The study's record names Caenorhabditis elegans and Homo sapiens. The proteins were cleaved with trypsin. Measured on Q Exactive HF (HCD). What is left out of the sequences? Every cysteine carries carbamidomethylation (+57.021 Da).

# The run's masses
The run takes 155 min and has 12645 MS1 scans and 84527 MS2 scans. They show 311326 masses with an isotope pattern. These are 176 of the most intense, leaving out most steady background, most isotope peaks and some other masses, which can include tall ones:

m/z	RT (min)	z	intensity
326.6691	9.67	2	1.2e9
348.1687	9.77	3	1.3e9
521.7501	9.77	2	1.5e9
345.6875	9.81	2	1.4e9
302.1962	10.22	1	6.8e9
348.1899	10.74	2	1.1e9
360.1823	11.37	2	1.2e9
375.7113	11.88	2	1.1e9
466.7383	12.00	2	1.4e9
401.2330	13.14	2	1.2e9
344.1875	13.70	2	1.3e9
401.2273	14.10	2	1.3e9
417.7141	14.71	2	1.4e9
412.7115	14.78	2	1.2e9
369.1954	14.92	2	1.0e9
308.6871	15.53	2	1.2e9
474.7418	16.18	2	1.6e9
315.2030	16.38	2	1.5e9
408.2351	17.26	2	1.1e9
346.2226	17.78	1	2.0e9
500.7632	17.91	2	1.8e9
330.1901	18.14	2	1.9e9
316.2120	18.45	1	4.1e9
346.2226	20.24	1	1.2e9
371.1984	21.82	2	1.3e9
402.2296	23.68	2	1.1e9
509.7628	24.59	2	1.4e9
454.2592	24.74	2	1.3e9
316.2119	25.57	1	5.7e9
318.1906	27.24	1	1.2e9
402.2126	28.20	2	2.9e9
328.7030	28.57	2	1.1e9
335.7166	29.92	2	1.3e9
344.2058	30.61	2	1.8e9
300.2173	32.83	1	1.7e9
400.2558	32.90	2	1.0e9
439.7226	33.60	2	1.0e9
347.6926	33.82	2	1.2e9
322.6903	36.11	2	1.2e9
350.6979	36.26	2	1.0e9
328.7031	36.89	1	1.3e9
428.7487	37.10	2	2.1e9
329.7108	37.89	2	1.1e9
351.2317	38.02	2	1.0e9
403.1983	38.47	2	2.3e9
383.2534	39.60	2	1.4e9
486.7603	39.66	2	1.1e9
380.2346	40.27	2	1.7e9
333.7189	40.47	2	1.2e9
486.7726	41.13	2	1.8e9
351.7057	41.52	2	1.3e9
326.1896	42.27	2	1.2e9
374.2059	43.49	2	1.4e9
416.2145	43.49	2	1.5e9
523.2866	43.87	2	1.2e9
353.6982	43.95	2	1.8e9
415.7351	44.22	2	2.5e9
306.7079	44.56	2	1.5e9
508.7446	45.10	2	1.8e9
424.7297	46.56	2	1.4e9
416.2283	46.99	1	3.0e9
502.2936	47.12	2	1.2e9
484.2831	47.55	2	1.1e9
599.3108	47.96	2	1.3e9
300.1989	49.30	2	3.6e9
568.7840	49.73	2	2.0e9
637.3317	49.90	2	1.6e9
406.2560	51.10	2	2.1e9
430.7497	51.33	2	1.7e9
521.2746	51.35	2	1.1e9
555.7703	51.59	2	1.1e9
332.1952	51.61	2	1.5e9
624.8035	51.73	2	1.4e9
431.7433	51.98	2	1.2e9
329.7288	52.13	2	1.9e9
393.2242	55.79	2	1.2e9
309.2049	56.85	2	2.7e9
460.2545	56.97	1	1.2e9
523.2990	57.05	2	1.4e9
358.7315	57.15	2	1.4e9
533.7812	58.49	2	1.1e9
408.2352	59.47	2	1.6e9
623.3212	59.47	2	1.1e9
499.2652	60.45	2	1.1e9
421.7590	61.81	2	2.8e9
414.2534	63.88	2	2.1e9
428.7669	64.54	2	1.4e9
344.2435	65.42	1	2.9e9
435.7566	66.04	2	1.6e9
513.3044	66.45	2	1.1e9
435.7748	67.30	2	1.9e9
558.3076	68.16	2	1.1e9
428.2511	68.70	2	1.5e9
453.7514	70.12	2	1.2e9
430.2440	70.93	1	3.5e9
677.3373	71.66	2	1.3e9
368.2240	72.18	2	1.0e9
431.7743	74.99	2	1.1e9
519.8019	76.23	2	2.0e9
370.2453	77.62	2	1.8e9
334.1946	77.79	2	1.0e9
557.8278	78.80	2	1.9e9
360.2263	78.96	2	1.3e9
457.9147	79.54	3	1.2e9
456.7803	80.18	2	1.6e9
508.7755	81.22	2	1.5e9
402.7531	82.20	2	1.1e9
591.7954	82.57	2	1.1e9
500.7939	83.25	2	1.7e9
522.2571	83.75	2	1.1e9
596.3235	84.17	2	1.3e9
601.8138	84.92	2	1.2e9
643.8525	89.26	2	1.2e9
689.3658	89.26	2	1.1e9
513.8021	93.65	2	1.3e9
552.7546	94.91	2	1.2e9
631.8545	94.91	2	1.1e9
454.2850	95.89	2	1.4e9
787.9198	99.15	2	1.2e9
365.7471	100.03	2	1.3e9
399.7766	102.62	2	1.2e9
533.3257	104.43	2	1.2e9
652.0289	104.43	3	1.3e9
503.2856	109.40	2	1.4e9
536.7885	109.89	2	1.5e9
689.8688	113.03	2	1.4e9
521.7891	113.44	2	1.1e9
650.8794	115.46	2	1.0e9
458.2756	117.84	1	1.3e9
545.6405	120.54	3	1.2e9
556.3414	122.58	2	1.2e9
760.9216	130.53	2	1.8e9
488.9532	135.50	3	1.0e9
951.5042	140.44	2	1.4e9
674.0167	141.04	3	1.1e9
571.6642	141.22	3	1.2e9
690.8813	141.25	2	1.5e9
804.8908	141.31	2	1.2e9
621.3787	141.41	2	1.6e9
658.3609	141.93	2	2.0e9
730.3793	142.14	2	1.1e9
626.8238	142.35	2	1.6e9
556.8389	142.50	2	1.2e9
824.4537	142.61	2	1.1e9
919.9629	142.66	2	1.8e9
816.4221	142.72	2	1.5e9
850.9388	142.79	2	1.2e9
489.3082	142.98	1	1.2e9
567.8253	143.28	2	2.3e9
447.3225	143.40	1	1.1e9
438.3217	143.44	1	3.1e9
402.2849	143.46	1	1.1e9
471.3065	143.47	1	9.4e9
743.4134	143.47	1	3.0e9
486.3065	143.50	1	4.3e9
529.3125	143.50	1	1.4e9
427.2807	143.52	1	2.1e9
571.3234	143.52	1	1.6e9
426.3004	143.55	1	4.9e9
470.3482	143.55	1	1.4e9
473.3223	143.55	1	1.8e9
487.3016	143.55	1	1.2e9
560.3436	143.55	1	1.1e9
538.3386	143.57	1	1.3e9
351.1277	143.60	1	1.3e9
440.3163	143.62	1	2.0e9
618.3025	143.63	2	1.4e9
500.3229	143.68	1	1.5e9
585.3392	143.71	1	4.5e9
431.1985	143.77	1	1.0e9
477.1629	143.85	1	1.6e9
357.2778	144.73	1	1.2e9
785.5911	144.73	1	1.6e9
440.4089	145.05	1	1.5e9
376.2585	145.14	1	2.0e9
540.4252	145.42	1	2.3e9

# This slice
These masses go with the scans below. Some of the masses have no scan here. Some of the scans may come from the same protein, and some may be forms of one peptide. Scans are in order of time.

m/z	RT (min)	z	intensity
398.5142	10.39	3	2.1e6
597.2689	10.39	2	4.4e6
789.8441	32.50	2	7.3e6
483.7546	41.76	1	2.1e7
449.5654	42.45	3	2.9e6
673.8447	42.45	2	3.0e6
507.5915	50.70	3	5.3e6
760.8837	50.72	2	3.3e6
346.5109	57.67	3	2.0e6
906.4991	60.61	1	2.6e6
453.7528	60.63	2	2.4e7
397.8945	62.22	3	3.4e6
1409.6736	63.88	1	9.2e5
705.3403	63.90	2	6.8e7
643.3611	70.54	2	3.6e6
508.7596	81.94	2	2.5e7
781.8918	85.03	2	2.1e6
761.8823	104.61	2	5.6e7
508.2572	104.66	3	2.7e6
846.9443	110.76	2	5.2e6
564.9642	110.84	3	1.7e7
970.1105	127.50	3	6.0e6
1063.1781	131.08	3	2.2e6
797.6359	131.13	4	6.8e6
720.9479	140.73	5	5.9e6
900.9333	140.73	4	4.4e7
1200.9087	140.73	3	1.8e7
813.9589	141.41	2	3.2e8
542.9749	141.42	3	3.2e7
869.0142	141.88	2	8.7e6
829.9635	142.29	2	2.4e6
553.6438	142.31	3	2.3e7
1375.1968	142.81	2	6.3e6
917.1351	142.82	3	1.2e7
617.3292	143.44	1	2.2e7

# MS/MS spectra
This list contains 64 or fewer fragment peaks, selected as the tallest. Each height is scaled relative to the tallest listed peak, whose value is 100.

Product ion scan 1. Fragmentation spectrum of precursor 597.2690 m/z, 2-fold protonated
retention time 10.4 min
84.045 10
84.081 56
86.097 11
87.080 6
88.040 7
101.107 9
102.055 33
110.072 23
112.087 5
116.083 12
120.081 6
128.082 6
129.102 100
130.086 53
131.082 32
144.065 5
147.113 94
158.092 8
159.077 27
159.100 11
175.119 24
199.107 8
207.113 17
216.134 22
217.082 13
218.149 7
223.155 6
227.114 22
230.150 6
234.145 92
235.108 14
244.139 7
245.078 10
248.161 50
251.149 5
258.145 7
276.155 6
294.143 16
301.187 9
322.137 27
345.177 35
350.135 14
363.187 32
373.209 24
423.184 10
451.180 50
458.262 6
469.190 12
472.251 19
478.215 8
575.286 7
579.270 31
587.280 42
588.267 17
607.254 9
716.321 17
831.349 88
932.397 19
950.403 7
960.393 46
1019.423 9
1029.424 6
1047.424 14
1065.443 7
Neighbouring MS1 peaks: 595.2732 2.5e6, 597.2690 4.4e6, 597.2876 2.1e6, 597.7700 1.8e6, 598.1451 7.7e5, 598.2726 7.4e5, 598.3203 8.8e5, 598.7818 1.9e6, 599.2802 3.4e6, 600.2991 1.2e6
Assigned peaks: 147.113 = y1; 234.145 = y2; 363.187 = y3; 478.215 = y4; 607.254 = y5; 950.403 = y8; 244.139 = b2; 472.251 = b4; 587.280 = b5; 294.143 = b5²⁺; 716.321 = b6; 831.349 = b7; 960.393 = b8; 1047.424 = b9; 129.102 = y1-H2O; 130.086 = y1-NH3; 216.134 = y2-H2O; 345.177 = y3-H2O; 227.114 = b2-NH3; 932.397 = a8; 1019.423 = a9; 588.267 = parent-H2O²⁺; 217.082 = internal-ES; 245.078 = internal-DE; 84.045 = imm(E-H2O); 84.081 = imm(K-NH3); 86.097 = imm(L/I); 88.040 = imm(D); 101.107 = imm(K); 102.055 = imm(E); 112.087 = imm(R-NH3)
Match: SRIDDEDESK
Reliability: 99%
Source protein: Uncharacterized protein (CELE_R04D3.3, Q21713)

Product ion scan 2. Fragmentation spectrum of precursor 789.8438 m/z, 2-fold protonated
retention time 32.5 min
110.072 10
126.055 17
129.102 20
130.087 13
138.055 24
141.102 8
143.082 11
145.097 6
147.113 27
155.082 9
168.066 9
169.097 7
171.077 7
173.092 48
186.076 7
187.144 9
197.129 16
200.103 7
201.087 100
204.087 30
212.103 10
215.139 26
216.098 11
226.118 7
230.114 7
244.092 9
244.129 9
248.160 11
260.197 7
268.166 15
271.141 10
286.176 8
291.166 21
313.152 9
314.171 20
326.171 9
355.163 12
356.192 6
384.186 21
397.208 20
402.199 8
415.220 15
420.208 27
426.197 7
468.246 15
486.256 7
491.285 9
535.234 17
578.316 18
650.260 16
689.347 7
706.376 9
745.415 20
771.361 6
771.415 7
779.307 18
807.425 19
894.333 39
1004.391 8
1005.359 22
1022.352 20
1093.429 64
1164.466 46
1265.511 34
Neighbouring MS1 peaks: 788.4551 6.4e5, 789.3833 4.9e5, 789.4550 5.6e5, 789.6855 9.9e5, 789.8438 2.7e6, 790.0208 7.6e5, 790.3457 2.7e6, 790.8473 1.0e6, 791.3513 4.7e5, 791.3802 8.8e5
Assigned peaks: 147.113 = y1; 291.166 = y3; 420.208 = y4; 535.234 = y5; 650.260 = y6; 779.307 = y7; 894.333 = y8; 1093.429 = y10; 1164.466 = y11; 1265.511 = y12; 201.087 = b2; 314.171 = b3; 415.220 = b4; 486.256 = b5; 129.102 = y1-H2O; 130.087 = y1-NH3; 402.199 = y4-H2O; 1005.359 = y9-NH3; 397.208 = b4-H2O; 468.246 = b5-H2O; 173.092 = a2; 286.176 = a3; 143.082 = internal-AA; 187.144 = internal-LT-CO; 197.129 = internal-LT-H2O; 200.103 = internal-AQ; 215.139 = internal-LT; 216.098 = internal-QD-CO; 226.118 = internal-TAA-H2O; 244.092 = internal-QD; 244.129 = internal-TAA; 271.141 = internal-AAQ
Match: AELTAAQDEDDEGSK
Reliability: 99%
Source protein: LRRCT domain-containing protein (lron-7, Q21164)

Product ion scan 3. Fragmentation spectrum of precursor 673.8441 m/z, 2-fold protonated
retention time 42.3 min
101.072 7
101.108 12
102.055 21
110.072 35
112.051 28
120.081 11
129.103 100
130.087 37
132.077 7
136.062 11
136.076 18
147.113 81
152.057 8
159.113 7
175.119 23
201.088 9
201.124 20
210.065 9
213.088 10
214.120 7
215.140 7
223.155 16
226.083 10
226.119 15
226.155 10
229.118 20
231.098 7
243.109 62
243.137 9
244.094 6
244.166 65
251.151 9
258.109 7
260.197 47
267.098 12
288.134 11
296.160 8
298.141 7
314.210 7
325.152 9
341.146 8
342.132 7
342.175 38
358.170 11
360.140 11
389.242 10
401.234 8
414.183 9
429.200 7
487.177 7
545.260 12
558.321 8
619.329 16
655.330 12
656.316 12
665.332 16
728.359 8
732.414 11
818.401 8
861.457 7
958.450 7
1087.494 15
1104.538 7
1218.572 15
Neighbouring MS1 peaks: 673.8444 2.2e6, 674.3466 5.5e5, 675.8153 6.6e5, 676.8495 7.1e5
Assigned peaks: 147.113 = y1; 260.197 = y2; 389.242 = y3; 619.329 = y5; 732.414 = y6; 861.457 = y7; 1104.538 = y9; 1218.572 = y10; 358.170 = b3; 728.359 = b6; 958.450 = b8; 1087.494 = b9; 129.103 = y1-H2O; 130.087 = y1-NH3; 226.119 = b2-NH3; 341.146 = b3-NH3; 101.108 = a1; 665.332 = parent-NH3²⁺; 342.132 = internal-TEE-H2O; 360.140 = internal-TEE; 487.177 = internal-NDQE; 101.072 = imm(Q); 102.055 = imm(E)
Match: KNDQEITEELK
Reliability: 99%
Source protein: LRRCT domain-containing protein (lron-7, Q21164)

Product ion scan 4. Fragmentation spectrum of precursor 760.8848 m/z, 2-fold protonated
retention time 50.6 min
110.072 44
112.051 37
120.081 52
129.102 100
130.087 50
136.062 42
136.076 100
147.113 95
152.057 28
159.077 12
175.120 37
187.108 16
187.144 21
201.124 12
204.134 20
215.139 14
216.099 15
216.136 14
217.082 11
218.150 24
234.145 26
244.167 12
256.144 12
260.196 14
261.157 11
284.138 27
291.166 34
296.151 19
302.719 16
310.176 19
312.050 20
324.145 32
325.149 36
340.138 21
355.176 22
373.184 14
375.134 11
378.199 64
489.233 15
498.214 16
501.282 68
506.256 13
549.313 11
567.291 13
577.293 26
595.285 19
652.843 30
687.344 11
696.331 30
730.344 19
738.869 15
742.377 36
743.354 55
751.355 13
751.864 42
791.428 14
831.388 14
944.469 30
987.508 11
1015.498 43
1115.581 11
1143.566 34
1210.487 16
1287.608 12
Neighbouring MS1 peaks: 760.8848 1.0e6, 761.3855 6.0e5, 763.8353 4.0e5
Assigned peaks: 147.113 = y1; 234.145 = y2; 291.166 = y3; 378.199 = y4; 506.256 = y5; 577.293 = y6; 791.428 = y8; 652.843 = y12²⁺; 217.082 = b2; 373.184 = b3; 730.344 = b6; 831.388 = b7; 944.469 = b8; 1015.498 = b9; 1143.566 = b10; 1287.608 = b12; 129.102 = y1-H2O; 130.087 = y1-NH3; 216.136 = y2-H2O; 489.233 = y5-NH3; 355.176 = b3-H2O; 987.508 = a9
Match: TDRDLETLAQSGSK
Reliability: 99%
Source protein: Uncharacterized protein (CELE_R04D3.3, Q21713)

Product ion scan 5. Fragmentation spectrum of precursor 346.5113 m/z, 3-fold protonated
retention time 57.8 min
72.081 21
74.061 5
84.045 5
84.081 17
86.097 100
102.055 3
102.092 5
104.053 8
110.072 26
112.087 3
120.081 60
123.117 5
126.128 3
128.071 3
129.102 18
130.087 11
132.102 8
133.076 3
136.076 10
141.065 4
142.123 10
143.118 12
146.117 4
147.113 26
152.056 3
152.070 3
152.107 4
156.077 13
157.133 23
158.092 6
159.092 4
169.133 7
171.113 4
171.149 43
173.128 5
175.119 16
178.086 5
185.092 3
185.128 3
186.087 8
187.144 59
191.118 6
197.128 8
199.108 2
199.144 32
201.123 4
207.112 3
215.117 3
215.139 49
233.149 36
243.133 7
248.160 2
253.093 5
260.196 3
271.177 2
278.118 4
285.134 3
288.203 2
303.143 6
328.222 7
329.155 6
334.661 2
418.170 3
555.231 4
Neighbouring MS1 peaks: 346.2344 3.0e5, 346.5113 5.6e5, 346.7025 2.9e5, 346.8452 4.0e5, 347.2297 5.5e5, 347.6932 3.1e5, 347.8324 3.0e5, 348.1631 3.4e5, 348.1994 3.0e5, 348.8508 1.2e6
Assigned peaks: 156.077 = y1; 303.143 = y2; 418.170 = y3; 555.231 = y4; 278.118 = y4²⁺; 334.661 = y5²⁺; 185.128 = b2; 285.134 = y2-H2O; 157.133 = a2; 86.097 = imm(L/I); 110.072 = imm(H); 120.081 = imm(F)
Match: AIANLHDFH
Reliability: 99%
Source protein: Maestro heat-like repeat-containing protein family member 1 homolog (hpo-27, K8ERU3)

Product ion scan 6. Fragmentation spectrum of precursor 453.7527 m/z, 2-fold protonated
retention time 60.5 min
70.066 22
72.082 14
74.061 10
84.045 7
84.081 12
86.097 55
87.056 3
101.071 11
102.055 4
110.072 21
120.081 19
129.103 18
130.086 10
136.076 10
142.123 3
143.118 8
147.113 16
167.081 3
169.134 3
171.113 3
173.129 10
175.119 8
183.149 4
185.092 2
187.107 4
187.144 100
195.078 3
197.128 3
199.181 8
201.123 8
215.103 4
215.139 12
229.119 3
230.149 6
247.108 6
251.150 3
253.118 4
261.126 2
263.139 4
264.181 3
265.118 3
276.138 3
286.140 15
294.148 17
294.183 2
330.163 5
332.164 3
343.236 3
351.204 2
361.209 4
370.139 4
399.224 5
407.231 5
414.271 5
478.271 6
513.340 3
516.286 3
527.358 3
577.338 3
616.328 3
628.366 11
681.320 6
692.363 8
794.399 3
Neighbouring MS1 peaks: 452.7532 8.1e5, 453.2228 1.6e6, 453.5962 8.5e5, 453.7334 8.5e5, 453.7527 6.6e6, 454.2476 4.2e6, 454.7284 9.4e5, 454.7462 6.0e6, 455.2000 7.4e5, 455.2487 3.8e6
Assigned peaks: 147.113 = y1; 294.148 = y2; 407.231 = y3; 478.271 = y4; 577.338 = y5; 692.363 = y6; 215.139 = b2; 330.163 = b3; 129.103 = y1-H2O; 130.086 = y1-NH3; 230.149 = y2-CH4SO; 276.138 = y2-H2O; 343.236 = y3-CH4SO; 414.271 = y4-CH4SO; 513.340 = y5-CH4SO; 628.366 = y6-CH4SO; 197.128 = b2-H2O; 74.061 = a1; 187.144 = a2; 143.118 = internal-VA-CO; 171.113 = internal-VA; 187.107 = internal-DV-CO; 201.123 = internal-LD-CO; 215.103 = internal-DV; 229.119 = internal-LD; 261.126 = internal-IM(ox); 286.140 = internal-DVA; 332.164 = internal-AIM(ox); 399.224 = internal-LDVA; 72.082 = imm(V); 84.081 = imm(K-NH3); 86.097 = imm(L/I)
Match: TLDVAIM(ox)K
Reliability: 99%
Source protein: LRRCT domain-containing protein (lron-7, Q21164)

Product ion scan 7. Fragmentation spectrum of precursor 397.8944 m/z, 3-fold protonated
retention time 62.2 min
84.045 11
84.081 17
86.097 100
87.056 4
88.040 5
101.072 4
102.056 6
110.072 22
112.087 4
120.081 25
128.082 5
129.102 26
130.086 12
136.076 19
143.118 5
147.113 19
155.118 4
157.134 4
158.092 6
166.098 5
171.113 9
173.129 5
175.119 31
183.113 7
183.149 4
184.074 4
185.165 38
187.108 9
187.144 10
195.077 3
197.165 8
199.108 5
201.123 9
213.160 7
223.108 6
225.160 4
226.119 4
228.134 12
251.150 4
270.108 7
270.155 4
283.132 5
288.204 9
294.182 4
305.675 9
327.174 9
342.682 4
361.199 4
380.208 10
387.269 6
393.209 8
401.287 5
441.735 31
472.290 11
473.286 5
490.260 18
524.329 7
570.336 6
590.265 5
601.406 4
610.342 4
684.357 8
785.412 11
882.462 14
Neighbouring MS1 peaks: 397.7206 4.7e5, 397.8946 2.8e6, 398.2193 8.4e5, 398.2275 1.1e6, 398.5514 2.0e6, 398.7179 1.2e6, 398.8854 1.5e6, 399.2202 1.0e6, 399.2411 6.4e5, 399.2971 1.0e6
Assigned peaks: 175.119 = y1; 288.204 = y2; 387.269 = y3; 524.329 = y4; 684.357 = y5; 342.682 = y5²⁺; 785.412 = y6; 393.209 = y6²⁺; 882.462 = y7; 441.735 = y7²⁺; 490.260 = y8²⁺; 327.174 = y8³⁺; 213.160 = b2; 158.092 = y1-NH3; 185.165 = a2; 171.113 = internal-PT-CO; 199.108 = internal-PT; 294.182 = internal-VPP; 86.097 = imm(L/I); 110.072 = imm(H); 112.087 = imm(R-NH3)
Match: LVPPTCHVLR
Reliability: 99%
Source protein: Calcium-transporting ATPase (pmr-1, G5EDU1)

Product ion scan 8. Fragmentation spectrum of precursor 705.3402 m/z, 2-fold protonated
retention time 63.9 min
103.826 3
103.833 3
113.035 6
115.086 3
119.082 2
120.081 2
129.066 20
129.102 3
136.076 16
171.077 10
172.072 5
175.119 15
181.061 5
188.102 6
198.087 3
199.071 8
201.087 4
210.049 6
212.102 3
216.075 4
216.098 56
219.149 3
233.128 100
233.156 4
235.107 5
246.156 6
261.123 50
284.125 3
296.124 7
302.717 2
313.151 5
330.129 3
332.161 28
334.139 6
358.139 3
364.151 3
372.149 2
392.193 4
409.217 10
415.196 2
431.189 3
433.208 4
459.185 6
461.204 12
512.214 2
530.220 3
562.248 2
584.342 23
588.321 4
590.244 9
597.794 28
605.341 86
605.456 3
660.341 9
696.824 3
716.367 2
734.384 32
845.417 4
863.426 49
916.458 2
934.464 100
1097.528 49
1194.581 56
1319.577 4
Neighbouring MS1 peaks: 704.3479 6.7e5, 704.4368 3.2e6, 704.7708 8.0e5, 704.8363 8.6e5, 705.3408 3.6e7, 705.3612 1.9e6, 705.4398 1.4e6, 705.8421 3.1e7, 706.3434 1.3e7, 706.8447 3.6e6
Assigned peaks: 175.119 = y1; 246.156 = y2; 409.217 = y3; 605.341 = y5; 734.384 = y6; 863.426 = y7; 934.464 = y8; 1097.528 = y9; 1194.581 = y10; 597.794 = y10²⁺; 216.098 = b2; 313.151 = b3; 392.193 = y3-NH3; 716.367 = y6-H2O; 845.417 = y7-H2O; 916.458 = y8-H2O; 198.087 = b2-H2O; 199.071 = b2-NH3; 296.124 = b3-NH3; 459.185 = b4-NH3; 530.220 = b5-NH3; 188.102 = a2; 696.824 = parent-NH3²⁺; 201.087 = internal-AE; 212.102 = internal-NP; 233.128 = internal-PY-CO; 235.107 = internal-YA; 261.123 = internal-PY; 330.129 = internal-AEE; 332.161 = internal-PYA; 364.151 = internal-YAE; 461.204 = internal-PYAE; 590.244 = internal-PYAEE; 136.076 = imm(Y)
Match: TNPYAEEPVYAR
Reliability: 99%
Source protein: NADH-ubiquinone oxidoreductase 75 kDa subunit, mitochondrial (nuo-5, Q9N4Y8)

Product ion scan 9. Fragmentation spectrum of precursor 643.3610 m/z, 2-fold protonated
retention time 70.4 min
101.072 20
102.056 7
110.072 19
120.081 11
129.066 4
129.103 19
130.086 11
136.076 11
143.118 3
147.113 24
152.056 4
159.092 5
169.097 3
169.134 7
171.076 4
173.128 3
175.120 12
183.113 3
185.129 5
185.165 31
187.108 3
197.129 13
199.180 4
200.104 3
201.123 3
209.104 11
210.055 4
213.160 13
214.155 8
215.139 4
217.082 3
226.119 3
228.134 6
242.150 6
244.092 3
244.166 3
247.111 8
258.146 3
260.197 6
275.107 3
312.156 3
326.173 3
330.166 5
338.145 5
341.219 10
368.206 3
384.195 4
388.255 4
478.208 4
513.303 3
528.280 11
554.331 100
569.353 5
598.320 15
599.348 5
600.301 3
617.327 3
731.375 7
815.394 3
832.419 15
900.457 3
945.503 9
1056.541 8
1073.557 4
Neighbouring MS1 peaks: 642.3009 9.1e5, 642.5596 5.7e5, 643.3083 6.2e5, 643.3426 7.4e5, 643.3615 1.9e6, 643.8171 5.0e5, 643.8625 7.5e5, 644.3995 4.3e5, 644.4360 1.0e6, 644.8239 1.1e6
Assigned peaks: 147.113 = y1; 260.197 = y2; 388.255 = y3; 617.327 = y5; 731.375 = y6; 832.419 = y7; 945.503 = y8; 1073.557 = y9; 213.160 = b2; 341.219 = b3; 129.103 = y1-H2O; 130.086 = y1-NH3; 600.301 = y5-NH3; 815.394 = y7-NH3; 1056.541 = y9-NH3; 528.280 = y9-H2O²⁺; 185.165 = a2; 101.072 = imm(Q)
Match: LVQLTNNDQLK
Reliability: 99%
Source protein: Maestro heat-like repeat-containing protein family member 1 homolog (hpo-27, K8ERU3)

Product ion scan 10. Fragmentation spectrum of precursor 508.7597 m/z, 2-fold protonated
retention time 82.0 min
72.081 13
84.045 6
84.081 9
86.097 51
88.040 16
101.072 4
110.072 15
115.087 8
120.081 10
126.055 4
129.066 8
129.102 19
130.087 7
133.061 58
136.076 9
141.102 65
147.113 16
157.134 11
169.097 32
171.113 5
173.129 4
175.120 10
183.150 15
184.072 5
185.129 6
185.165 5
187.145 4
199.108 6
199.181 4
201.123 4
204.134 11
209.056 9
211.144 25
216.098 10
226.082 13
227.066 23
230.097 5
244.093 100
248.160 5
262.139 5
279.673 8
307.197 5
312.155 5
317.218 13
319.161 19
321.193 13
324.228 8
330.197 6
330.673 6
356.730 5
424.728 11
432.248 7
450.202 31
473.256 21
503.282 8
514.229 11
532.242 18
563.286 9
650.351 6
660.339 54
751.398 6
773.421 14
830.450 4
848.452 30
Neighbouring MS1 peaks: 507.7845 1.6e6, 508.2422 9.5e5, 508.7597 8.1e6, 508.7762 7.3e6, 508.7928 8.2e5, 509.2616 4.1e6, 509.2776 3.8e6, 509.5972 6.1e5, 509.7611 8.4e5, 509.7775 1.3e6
Assigned peaks: none
Match: unassigned
Part of the spectrum fits: APPTFADLGK [z=2] - 147.113 = y1; 169.097 = b2; 204.134 = y2; 317.218 = y3; 432.248 = y4; 503.282 = y5; 650.351 = y6; 751.398 = y7; 848.452 = y8

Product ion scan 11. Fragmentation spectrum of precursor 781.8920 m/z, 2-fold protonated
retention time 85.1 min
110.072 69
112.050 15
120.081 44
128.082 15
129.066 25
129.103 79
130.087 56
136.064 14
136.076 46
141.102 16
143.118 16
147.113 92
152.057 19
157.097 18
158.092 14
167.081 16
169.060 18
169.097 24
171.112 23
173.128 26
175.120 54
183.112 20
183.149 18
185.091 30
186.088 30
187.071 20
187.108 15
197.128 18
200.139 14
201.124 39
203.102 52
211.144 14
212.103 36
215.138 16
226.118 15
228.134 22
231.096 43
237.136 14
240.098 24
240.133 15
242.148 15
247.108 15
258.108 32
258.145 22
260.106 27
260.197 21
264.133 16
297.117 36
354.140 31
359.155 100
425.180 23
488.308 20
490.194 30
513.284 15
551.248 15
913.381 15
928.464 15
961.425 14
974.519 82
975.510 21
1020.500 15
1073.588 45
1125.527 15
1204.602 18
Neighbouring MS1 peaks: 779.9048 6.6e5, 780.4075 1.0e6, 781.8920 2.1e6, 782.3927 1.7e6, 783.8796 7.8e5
Assigned peaks: 147.113 = y1; 260.197 = y2; 488.308 = y4; 974.519 = y9; 1073.588 = y10; 1204.602 = y11; 231.096 = b2; 359.155 = b3; 490.194 = b4; 129.103 = y1-H2O; 130.087 = y1-NH3; 203.102 = a2; 240.133 = internal-VGT-H2O; 258.145 = internal-VGT
Match: TEQMVGTEQADLIK
Reliability: 99%
Source protein: Piwi-like protein (sago-1, A0A0T7CIX3)

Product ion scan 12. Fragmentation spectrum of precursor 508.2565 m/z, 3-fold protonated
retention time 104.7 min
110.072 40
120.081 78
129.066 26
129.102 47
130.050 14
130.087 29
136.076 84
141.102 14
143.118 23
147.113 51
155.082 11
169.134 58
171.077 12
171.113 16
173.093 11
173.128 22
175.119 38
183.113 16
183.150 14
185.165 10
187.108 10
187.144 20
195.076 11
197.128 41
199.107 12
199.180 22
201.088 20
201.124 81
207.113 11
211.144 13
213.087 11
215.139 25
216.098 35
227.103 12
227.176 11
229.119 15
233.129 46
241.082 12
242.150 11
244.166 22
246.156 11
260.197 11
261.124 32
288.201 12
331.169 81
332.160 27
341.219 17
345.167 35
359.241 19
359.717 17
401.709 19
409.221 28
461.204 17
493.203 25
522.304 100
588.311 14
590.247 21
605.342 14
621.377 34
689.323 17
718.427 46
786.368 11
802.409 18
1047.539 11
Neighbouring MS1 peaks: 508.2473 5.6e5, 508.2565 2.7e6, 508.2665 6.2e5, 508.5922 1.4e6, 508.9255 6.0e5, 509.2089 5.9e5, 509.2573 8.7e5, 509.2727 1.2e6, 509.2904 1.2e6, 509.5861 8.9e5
Compared with scan 8, this peptide measures about 113.08 Da heavier. The peaks in common include scan 8's b2. Moved by the same mass: that scan's y1 to 288.201 (y2 here), y2 to 359.241 (y3 here), y3 to 522.304 (y4 here), y5 to 718.427 (y6 here).
Assigned peaks: 288.201 = y2; 359.241 = y3; 522.304 = y4; 621.377 = y5; 718.427 = y6; 359.717 = y6²⁺; 216.098 = b2; 332.160 = internal-PYA; 461.204 = internal-PYAE; 590.247 = internal-PYAEE; 136.076 = imm(Y)
Match: TNPYAEEPVYARL
Reliability: 99%
Source protein: NADH-ubiquinone oxidoreductase 75 kDa subunit, mitochondrial (nuo-5, Q9N4Y8)

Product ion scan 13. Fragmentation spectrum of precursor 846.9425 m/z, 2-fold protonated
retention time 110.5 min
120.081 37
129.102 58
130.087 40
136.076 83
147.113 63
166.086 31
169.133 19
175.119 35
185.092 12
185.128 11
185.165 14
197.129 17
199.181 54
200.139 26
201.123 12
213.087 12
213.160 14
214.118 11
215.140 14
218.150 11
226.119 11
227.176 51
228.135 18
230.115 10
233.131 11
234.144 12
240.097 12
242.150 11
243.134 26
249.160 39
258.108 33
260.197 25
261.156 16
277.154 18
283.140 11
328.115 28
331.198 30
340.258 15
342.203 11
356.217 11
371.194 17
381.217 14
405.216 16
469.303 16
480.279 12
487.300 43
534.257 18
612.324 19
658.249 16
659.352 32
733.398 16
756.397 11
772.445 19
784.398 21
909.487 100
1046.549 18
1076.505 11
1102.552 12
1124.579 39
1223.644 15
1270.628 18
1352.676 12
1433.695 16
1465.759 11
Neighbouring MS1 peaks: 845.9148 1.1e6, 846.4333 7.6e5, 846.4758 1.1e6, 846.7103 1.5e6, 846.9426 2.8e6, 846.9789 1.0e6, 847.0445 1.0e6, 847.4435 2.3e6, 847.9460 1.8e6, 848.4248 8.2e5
Assigned peaks: 147.113 = y1; 260.197 = y2; 480.279 = y4; 909.487 = y8; 1046.549 = y9; 277.154 = b2; 405.216 = b3; 534.257 = b4; 784.398 = b6; 1270.628 = b11; 1433.695 = b12; 129.102 = y1-H2O; 130.087 = y1-NH3; 756.397 = y13-H2O²⁺; 249.160 = a2; 283.140 = internal-PNA; 371.194 = internal-LQE; 120.081 = imm(F); 136.076 = imm(Y)
Match: YLQELHPNAFGYIK
Reliability: 99%
Source protein: LRRCT domain-containing protein (lron-7, Q21164)
Probably mixed in: LILEVSQHLGDNVVR [z=2] - 175.119 = y1; 227.176 = b2; 340.258 = b3; 469.303 = b4; 487.300 = y4; 659.352 = y6; 1124.579 = y10

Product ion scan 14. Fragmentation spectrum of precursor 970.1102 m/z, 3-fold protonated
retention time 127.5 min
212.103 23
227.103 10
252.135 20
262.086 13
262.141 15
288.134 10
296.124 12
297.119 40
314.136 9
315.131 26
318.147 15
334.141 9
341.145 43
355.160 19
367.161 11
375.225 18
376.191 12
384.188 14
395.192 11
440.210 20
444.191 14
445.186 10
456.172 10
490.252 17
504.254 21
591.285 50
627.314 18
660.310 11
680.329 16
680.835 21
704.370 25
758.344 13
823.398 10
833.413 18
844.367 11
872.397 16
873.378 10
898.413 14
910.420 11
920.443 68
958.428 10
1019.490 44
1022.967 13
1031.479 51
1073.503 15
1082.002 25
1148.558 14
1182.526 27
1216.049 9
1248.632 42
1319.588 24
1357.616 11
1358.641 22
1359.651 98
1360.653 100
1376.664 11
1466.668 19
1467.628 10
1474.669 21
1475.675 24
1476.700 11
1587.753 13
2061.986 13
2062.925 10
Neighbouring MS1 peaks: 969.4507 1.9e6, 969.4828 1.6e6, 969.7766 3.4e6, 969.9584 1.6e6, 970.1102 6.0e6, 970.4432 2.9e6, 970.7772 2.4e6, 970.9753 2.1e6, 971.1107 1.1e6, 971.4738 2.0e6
Assigned peaks: 262.141 = y2; 375.225 = y3; 490.252 = y4; 627.314 = y5; 758.344 = y6; 872.397 = y7; 1182.526 = y9; 1319.588 = y10; 1466.668 = y11; 1031.479 = y16²⁺; 1082.002 = y17²⁺; 898.413 = y22³⁺; 1022.967 = y16-NH3²⁺; 1073.503 = y17-NH3²⁺; 395.192 = b4-H2O; 296.124 = internal-DPT-H2O; 314.136 = internal-DPT; 355.160 = internal-PEQ; 384.188 = internal-PTAN
Match: VDPTANM(ox)TPEQLQFHYFNMHDLDK via the M+1 peak
Reliability: 85%
Runners-up: something else (prob. 15%)
Source protein: EF-hand domain-containing protein (CELE_F55A11.1, Q20796)

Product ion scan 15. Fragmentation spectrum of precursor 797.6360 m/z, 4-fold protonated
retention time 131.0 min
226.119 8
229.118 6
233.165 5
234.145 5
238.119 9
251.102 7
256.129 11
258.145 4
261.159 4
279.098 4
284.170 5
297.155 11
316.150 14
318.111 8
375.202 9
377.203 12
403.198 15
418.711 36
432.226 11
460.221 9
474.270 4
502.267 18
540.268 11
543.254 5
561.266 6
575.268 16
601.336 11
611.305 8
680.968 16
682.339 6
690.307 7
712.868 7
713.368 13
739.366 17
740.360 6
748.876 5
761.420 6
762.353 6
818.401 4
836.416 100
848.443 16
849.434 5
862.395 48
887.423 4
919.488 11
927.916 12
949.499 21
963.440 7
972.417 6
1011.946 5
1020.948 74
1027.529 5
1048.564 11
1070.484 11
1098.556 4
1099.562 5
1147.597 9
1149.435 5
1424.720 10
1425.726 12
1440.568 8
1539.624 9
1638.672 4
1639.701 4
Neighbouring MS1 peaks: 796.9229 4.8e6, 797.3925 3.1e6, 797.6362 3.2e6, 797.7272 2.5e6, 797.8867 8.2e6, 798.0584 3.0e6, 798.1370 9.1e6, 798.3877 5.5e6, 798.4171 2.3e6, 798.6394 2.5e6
Assigned peaks: 377.203 = y3; 540.268 = y4; 611.305 = y5; 682.339 = y6; 739.366 = y7; 836.416 = y8; 418.711 = y8²⁺; 949.499 = y9; 1048.564 = y10; 256.129 = b3; 403.198 = b4; 502.267 = b5; 601.336 = b6; 762.353 = b15²⁺; 862.395 = b17²⁺; 575.268 = b17³⁺; 927.916 = b18²⁺; 963.440 = b19²⁺; 1020.948 = b20²⁺; 680.968 = b20³⁺; 1070.484 = b21²⁺; 258.145 = y2-H2O; 297.155 = y5-H2O²⁺; 818.401 = y8-H2O; 238.119 = b3-H2O; 1011.946 = b20-H2O²⁺; 375.202 = a4; 474.270 = a5; 226.119 = internal-PGA; 318.111 = internal-MAD; 460.221 = internal-PGAAY; 561.266 = internal-PGAAYT
Match: PSAFVVYQGHHGDAGAEMADVVLPGAAYTEK
Reliability: 99%
Source protein: NADH-ubiquinone oxidoreductase 75 kDa subunit, mitochondrial (nuo-5, Q9N4Y8)

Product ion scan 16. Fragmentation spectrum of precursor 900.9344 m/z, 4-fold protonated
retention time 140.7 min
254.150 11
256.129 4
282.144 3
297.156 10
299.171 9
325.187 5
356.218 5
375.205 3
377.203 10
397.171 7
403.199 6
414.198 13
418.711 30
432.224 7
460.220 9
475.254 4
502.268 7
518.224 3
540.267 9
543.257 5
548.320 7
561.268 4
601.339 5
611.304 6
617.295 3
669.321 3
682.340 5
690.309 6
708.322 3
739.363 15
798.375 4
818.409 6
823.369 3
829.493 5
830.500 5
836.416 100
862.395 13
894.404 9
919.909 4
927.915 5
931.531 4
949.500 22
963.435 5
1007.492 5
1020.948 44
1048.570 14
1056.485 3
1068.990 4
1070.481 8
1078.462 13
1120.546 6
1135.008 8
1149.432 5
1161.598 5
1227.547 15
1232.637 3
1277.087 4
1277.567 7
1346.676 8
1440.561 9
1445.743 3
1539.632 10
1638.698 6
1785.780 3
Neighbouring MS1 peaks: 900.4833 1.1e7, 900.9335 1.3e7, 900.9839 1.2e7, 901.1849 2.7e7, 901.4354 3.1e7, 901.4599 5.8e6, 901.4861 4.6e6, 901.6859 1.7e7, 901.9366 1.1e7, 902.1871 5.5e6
Relative to scan 15, this peptide measures about 413.19 Da heavier. The peaks in common include scan 15's y4, y5, y6, y7, y8, y8²⁺, y9 and y10. Shifted by that mass, divided by the ion's charge: scan 15's b3 to 669.321 (b7 here), b17²⁺ to 1068.990 (b21²⁺ here), b20²⁺ to 1227.547 (b24²⁺ here), b21²⁺ to 1277.087 (b25²⁺ here).
Assigned peaks: 377.203 = y3; 540.267 = y4; 611.304 = y5; 682.340 = y6; 739.363 = y7; 836.416 = y8; 418.711 = y8²⁺; 949.500 = y9; 475.254 = y9²⁺; 1048.570 = y10; 299.171 = b3; 414.198 = b4; 669.321 = b7; 1068.990 = b21²⁺; 1227.547 = b24²⁺; 1277.087 = b25²⁺; 818.409 = y8-H2O; 282.144 = b3-NH3; 397.171 = b4-NH3; 798.375 = b8-H2O; 256.129 = internal-PSA; 297.156 = internal-PGAA; 403.199 = internal-PSAF; 460.220 = internal-PGAAY; 502.268 = internal-PSAFV; 561.268 = internal-PGAAYT; 601.339 = internal-PSAFVV
Match: ANLDPSAFVVYQGHHGDAGAEMADVVLPGAAYTEK
Reliability: 90%
Source protein: NADH-ubiquinone oxidoreductase 75 kDa subunit, mitochondrial (nuo-5, Q9N4Y8)

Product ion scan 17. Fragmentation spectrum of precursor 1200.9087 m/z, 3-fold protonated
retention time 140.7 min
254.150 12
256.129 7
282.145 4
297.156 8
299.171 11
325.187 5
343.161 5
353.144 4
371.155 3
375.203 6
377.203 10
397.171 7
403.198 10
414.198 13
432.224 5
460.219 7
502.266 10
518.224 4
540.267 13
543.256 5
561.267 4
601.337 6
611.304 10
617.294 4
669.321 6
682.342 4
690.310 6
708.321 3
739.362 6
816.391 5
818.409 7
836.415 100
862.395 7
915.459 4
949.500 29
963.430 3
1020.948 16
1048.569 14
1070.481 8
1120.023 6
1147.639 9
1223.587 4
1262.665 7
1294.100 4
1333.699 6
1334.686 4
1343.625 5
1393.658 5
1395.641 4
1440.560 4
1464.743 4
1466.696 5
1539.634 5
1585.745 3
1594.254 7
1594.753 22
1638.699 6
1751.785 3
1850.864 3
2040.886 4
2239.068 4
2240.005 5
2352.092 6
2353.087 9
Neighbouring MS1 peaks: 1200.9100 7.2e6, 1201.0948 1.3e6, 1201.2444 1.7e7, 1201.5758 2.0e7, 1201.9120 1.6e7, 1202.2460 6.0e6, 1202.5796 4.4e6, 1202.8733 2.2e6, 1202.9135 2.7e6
The same neutral mass as scan 16, at another charge and at about the same time. Recurring here: that scan's y3, y4, y5, y6, y7, y8, y9 and y10.
Assigned peaks: 377.203 = y3; 540.267 = y4; 611.304 = y5; 682.342 = y6; 739.362 = y7; 836.415 = y8; 949.500 = y9; 1048.569 = y10; 1147.639 = y11; 1262.665 = y12; 1333.699 = y13; 1464.743 = y14; 1120.023 = y22²⁺; 1294.100 = y25²⁺; 1343.625 = y26²⁺; 1466.696 = y28²⁺; 1594.254 = y31²⁺; 299.171 = b3; 414.198 = b4; 669.321 = b7; 816.391 = b8; 915.459 = b9; 818.409 = y8-H2O; 1585.745 = y31-NH3²⁺; 282.145 = b3-NH3; 397.171 = b4-NH3; 256.129 = internal-PSA; 297.156 = internal-PGAA; 343.161 = internal-NLD; 371.155 = internal-DPSA; 403.198 = internal-PSAF; 460.219 = internal-PGAAY; 502.266 = internal-PSAFV; 561.267 = internal-PGAAYT; 601.337 = internal-PSAFVV; 1594.753 = y31²⁺+i
Match: ANLDPSAFVVYQGHHGDAGAEMADVVLPGAAYTEK
Reliability: 99%
Source protein: NADH-ubiquinone oxidoreductase 75 kDa subunit, mitochondrial (nuo-5, Q9N4Y8)

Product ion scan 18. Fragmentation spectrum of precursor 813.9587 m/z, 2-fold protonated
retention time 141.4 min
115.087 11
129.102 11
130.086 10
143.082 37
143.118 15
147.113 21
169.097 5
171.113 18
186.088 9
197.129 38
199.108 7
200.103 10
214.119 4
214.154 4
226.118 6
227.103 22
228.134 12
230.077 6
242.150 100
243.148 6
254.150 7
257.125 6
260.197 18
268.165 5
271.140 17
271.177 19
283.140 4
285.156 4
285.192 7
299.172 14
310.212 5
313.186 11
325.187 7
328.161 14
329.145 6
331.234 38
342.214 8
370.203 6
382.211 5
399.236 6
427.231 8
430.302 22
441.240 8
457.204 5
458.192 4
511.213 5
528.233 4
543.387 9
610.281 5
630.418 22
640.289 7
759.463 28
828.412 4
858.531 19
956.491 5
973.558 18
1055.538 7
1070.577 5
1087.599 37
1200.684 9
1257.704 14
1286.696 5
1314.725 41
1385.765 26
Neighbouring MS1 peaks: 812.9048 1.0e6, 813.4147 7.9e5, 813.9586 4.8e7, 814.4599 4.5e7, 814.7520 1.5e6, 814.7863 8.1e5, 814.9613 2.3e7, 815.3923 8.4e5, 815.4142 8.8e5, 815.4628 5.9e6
Assigned peaks: 147.113 = y1; 260.197 = y2; 331.234 = y3; 430.302 = y4; 543.387 = y5; 630.418 = y6; 759.463 = y7; 858.531 = y8; 973.558 = y9; 1087.599 = y10; 1200.684 = y11; 1257.704 = y12; 1314.725 = y13; 1385.765 = y14; 143.082 = b2; 242.150 = b3; 313.186 = b4; 427.231 = b6; 129.102 = y1-H2O; 130.086 = y1-NH3; 1070.577 = y10-NH3; 115.087 = a2; 214.154 = a3; 285.192 = a4; 399.236 = a6; 143.118 = internal-AV-CO; 171.113 = internal-AV; 186.088 = internal-AGG; 228.134 = internal-LN; 230.077 = internal-ND; 285.156 = internal-GLN; 299.172 = internal-AVAG; 329.145 = internal-NDV; 458.192 = internal-NDVE
Match: AAVAGGLNDVESLVALK
Reliability: 99%
Source protein: NADH-ubiquinone oxidoreductase 75 kDa subunit, mitochondrial (nuo-5, Q9N4Y8)

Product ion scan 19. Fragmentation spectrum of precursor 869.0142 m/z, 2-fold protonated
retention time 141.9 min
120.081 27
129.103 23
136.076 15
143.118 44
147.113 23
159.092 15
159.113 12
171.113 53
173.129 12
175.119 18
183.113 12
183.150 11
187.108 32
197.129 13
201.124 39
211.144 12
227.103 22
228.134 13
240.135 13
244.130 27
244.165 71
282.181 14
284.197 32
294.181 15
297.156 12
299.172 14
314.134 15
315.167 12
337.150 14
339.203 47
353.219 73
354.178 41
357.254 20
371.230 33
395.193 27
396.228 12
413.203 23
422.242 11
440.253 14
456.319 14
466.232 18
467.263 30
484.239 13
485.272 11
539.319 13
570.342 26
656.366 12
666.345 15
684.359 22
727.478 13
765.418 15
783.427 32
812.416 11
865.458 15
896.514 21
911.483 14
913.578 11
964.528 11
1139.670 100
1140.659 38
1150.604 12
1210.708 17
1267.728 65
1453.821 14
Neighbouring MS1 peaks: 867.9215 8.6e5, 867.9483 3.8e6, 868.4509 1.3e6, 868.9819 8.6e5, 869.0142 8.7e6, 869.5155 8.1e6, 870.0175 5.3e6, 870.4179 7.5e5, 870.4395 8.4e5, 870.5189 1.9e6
Assigned peaks: 147.113 = y1; 244.165 = y2; 357.254 = y3; 456.319 = y4; 727.478 = y7; 913.578 = y9; 1139.670 = y11; 570.342 = y11²⁺; 1210.708 = y12; 1267.728 = y13; 1453.821 = y15; 171.113 = b2; 284.197 = b3; 371.230 = b4; 911.483 = b10; 129.103 = y1-H2O; 353.219 = b4-H2O; 1150.604 = b13-H2O; 143.118 = a2; 159.113 = internal-SV-CO; 173.129 = internal-IS-CO; 183.113 = internal-IS-H2O; 183.150 = internal-LP-CO; 187.108 = internal-SV; 201.124 = internal-IS; 211.144 = internal-LP; 227.103 = internal-PE; 228.134 = internal-VGA; 244.130 = internal-SVG; 314.134 = internal-PES; 315.167 = internal-SVGA; 413.203 = internal-PESV
Match: GIISVGAPESVTGLVLPK
Reliability: 99%
Source protein: Piwi-like protein (sago-1, A0A0T7CIX3)

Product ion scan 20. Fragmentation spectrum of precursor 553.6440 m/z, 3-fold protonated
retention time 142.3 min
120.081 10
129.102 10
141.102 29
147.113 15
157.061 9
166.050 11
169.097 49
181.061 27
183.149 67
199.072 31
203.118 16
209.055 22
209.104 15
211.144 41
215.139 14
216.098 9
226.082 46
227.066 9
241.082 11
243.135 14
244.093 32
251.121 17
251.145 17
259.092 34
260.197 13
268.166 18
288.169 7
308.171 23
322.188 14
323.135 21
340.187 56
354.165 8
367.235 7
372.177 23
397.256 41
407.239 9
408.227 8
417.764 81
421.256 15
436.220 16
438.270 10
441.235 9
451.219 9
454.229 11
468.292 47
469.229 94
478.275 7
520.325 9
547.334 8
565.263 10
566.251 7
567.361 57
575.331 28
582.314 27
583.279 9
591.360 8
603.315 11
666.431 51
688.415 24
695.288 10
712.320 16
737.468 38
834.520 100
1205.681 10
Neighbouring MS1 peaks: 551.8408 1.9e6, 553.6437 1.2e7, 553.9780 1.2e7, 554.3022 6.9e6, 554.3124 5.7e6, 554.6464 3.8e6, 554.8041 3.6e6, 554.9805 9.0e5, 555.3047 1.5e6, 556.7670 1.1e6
Assigned peaks: 147.113 = y1; 260.197 = y2; 397.256 = y3; 468.292 = y4; 567.361 = y5; 666.431 = y6; 737.468 = y7; 834.520 = y8; 417.764 = y8²⁺; 1205.681 = y11; 244.093 = b2; 454.229 = b4; 583.279 = b5; 712.320 = b6; 129.102 = y1-H2O; 226.082 = b2-H2O; 227.066 = b2-NH3; 323.135 = b3-H2O; 436.220 = b4-H2O; 565.263 = b5-H2O; 566.251 = b5-NH3; 695.288 = b6-NH3; 216.098 = a2; 141.102 = internal-PA-CO; 169.097 = internal-PA; 183.149 = internal-PL-CO; 209.104 = internal-AH; 211.144 = internal-PL; 215.139 = internal-LE-CO; 241.082 = internal-EE-H2O; 243.135 = internal-LE; 259.092 = internal-EE; 268.166 = internal-PAV; 308.171 = internal-VAH; 322.188 = internal-AHL; 340.187 = internal-PLE; 354.165 = internal-LEE-H2O; 367.235 = internal-PAVV; 372.177 = internal-LEE; 407.239 = internal-VVAH; 421.256 = internal-VAHL; 438.270 = internal-PAVVA; 469.229 = internal-PLEE; 575.331 = internal-PAVVAH; 582.314 = internal-PLEEI
Match: ENPLEEIPAVVAHLK
Reliability: 99%
Source protein: LRRCT domain-containing protein (lron-7, Q21164)

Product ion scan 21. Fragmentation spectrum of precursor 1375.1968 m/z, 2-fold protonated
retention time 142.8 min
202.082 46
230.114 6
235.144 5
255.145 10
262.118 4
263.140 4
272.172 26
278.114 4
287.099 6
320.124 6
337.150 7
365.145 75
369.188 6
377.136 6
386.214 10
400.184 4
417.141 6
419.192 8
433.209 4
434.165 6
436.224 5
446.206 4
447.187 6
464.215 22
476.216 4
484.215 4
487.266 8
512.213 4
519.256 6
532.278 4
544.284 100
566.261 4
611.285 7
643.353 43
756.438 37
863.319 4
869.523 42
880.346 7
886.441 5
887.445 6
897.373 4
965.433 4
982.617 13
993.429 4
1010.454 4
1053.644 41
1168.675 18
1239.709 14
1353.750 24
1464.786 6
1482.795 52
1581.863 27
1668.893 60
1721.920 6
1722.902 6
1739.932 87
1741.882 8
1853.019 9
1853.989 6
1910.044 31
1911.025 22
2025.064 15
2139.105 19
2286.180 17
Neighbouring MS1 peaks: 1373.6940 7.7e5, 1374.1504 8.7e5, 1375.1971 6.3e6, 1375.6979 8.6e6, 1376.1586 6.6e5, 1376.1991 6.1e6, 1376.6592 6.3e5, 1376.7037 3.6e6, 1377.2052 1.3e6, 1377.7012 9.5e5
Assigned peaks: 272.172 = y2; 386.214 = y3; 487.266 = y4; 544.284 = y5; 643.353 = y6; 756.438 = y7; 869.523 = y8; 1053.644 = y10; 1168.675 = y11; 1239.709 = y12; 1353.750 = y13; 1482.795 = y14; 1581.863 = y15; 1668.893 = y16; 1739.932 = y17; 1853.019 = y18; 1910.044 = y19; 2025.064 = y20; 2139.105 = y21; 2286.180 = y22; 202.082 = b2; 365.145 = b3; 464.215 = b4; 611.285 = b5; 897.373 = b8; 1010.454 = b9; 255.145 = y2-NH3; 369.188 = y3-NH3; 1464.786 = y14-H2O; 1721.920 = y17-H2O; 1722.902 = y17-NH3; 446.206 = b4-H2O; 447.187 = b4-NH3; 880.346 = b8-NH3; 993.429 = b9-NH3; 337.150 = a3; 235.144 = internal-YV-CO; 262.118 = internal-FN; 263.140 = internal-YV; 278.114 = internal-NY; 287.099 = internal-NDG; 400.184 = internal-NDGI; 434.165 = internal-FNDG; 476.216 = internal-VFND
Match: SNYVFNDGIASVENADAILLVGTNPR
Reliability: 99%
Source protein: NADH-ubiquinone oxidoreductase 75 kDa subunit, mitochondrial (nuo-5, Q9N4Y8)

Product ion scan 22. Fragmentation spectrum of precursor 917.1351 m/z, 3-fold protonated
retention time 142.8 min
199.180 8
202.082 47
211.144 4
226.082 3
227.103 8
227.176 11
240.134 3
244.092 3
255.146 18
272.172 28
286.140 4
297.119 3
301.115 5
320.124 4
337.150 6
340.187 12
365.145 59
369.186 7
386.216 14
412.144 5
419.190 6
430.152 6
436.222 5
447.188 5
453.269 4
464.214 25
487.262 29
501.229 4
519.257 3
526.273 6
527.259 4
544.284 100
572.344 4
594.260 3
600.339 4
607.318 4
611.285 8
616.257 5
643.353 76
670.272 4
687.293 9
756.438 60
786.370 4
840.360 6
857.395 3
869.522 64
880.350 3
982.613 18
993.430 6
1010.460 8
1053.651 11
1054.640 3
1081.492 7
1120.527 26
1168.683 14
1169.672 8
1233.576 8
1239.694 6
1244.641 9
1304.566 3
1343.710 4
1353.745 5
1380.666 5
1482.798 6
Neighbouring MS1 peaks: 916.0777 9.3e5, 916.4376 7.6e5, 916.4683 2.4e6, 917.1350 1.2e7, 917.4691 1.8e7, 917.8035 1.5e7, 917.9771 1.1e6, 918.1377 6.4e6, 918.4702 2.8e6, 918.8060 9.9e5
The same neutral mass as scan 21, in a different charge state and at about the same time. Shared peaks include scan 21's y6, y7, y8, y10, y11, y12, y13 and y14.
Assigned peaks: 272.172 = y2; 386.216 = y3; 487.262 = y4; 544.284 = y5; 643.353 = y6; 756.438 = y7; 869.522 = y8; 982.613 = y9; 1053.651 = y10; 1168.683 = y11; 1239.694 = y12; 1353.745 = y13; 1482.798 = y14; 202.082 = b2; 365.145 = b3; 464.214 = b4; 611.285 = b5; 840.360 = b7; 1010.460 = b9; 1081.492 = b10; 255.146 = y2-NH3; 369.186 = y3-NH3; 526.273 = y5-H2O; 527.259 = y5-NH3; 447.188 = b4-NH3; 594.260 = b5-NH3; 880.350 = b8-NH3; 993.430 = b9-NH3; 337.150 = a3; 436.222 = a4; 199.180 = internal-IL-CO; 226.082 = internal-EN-H2O; 227.176 = internal-IL; 244.092 = internal-EN; 286.140 = internal-DGI; 301.115 = internal-NAD
Match: SNYVFNDGIASVENADAILLVGTNPR
Reliability: 99%
Source protein: NADH-ubiquinone oxidoreductase 75 kDa subunit, mitochondrial (nuo-5, Q9N4Y8)

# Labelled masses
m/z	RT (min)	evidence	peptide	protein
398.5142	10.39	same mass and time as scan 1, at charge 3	SRIDDEDESK	Uncharacterized protein (Q21713)
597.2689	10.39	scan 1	SRIDDEDESK	Uncharacterized protein (Q21713)
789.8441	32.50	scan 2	AELTAAQDEDDEGSK	lron-7
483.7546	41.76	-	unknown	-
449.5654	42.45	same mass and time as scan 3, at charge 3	KNDQEITEELK	lron-7
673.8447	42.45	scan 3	KNDQEITEELK	lron-7
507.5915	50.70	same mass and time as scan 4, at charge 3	TDRDLETLAQSGSK	Uncharacterized protein (Q21713)
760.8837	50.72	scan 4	TDRDLETLAQSGSK	Uncharacterized protein (Q21713)
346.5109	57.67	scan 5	AIANLHDFH	hpo-27
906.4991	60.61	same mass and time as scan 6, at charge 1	TLDVAIM(ox)K	lron-7
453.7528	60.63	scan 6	TLDVAIM(ox)K	lron-7
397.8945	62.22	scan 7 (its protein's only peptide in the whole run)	LVPPTCHVLR	pmr-1 (rests on one peptide)
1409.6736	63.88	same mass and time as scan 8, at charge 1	TNPYAEEPVYAR	nuo-5
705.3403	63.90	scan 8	TNPYAEEPVYAR	nuo-5
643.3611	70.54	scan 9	LVQLTNNDQLK	hpo-27
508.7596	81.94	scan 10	unknown	-
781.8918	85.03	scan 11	TEQMVGTEQADLIK	sago-1
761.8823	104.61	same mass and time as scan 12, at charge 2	TNPYAEEPVYARL	nuo-5
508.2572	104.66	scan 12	TNPYAEEPVYARL	nuo-5
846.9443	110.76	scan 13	YLQELHPNAFGYIK	lron-7
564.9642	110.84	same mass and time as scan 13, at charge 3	YLQELHPNAFGYIK	lron-7
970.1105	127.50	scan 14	VDPTANM(ox)TPEQLQFHYFNMHDLDK via the M+1 peak	EF-hand domain-containing protein (Q20796)
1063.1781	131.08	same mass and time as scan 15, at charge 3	PSAFVVYQGHHGDAGAEMADVVLPGAAYTEK	nuo-5
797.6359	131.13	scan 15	PSAFVVYQGHHGDAGAEMADVVLPGAAYTEK	nuo-5
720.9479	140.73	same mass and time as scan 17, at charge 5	ANLDPSAFVVYQGHHGDAGAEMADVVLPGAAYTEK	nuo-5
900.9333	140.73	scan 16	ANLDPSAFVVYQGHHGDAGAEMADVVLPGAAYTEK	nuo-5
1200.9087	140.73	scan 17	ANLDPSAFVVYQGHHGDAGAEMADVVLPGAAYTEK	nuo-5
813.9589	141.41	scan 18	AAVAGGLNDVESLVALK	nuo-5
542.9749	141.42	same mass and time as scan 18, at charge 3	AAVAGGLNDVESLVALK	nuo-5
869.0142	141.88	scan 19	GIISVGAPESVTGLVLPK	sago-1
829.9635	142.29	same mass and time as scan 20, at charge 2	ENPLEEIPAVVAHLK	lron-7
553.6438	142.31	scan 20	ENPLEEIPAVVAHLK	lron-7
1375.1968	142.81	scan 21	SNYVFNDGIASVENADAILLVGTNPR	nuo-5
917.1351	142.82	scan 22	SNYVFNDGIASVENADAILLVGTNPR	nuo-5
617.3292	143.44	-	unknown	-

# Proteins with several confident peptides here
- Scans 1 and 4: 2 peptides of Uncharacterized protein (CELE_R04D3.3, Q21713). These scans cover residues 221-234 and 361-370 of its 430 residues.
- Scans 2, 3, 6, 13 and 20: 5 peptides of LRRCT domain-containing protein (lron-7, Q21164). These scans cover residues 43-57, 109-119, 168-175, 334-348 and 409-422 of its 586 residues.
- Scans 5 and 9: 2 peptides of Maestro heat-like repeat-containing protein family member 1 homolog (hpo-27, K8ERU3). These scans cover residues 1560-1570 and 1760-1768 of its 1768 residues.
- Scans 8, 12, 15, 16, 17, 18, 21 and 22: 6 peptides of NADH-ubiquinone oxidoreductase 75 kDa subunit, mitochondrial (nuo-5, Q9N4Y8). These scans cover residues 342-358, 387-412, 558-592 and 717-729 of its 729 residues.
- Scans 11 and 19: 2 peptides of Piwi-like protein (sago-1, A0A0T7CIX3). These scans cover residues 396-409 and 437-454 of its 881 residues.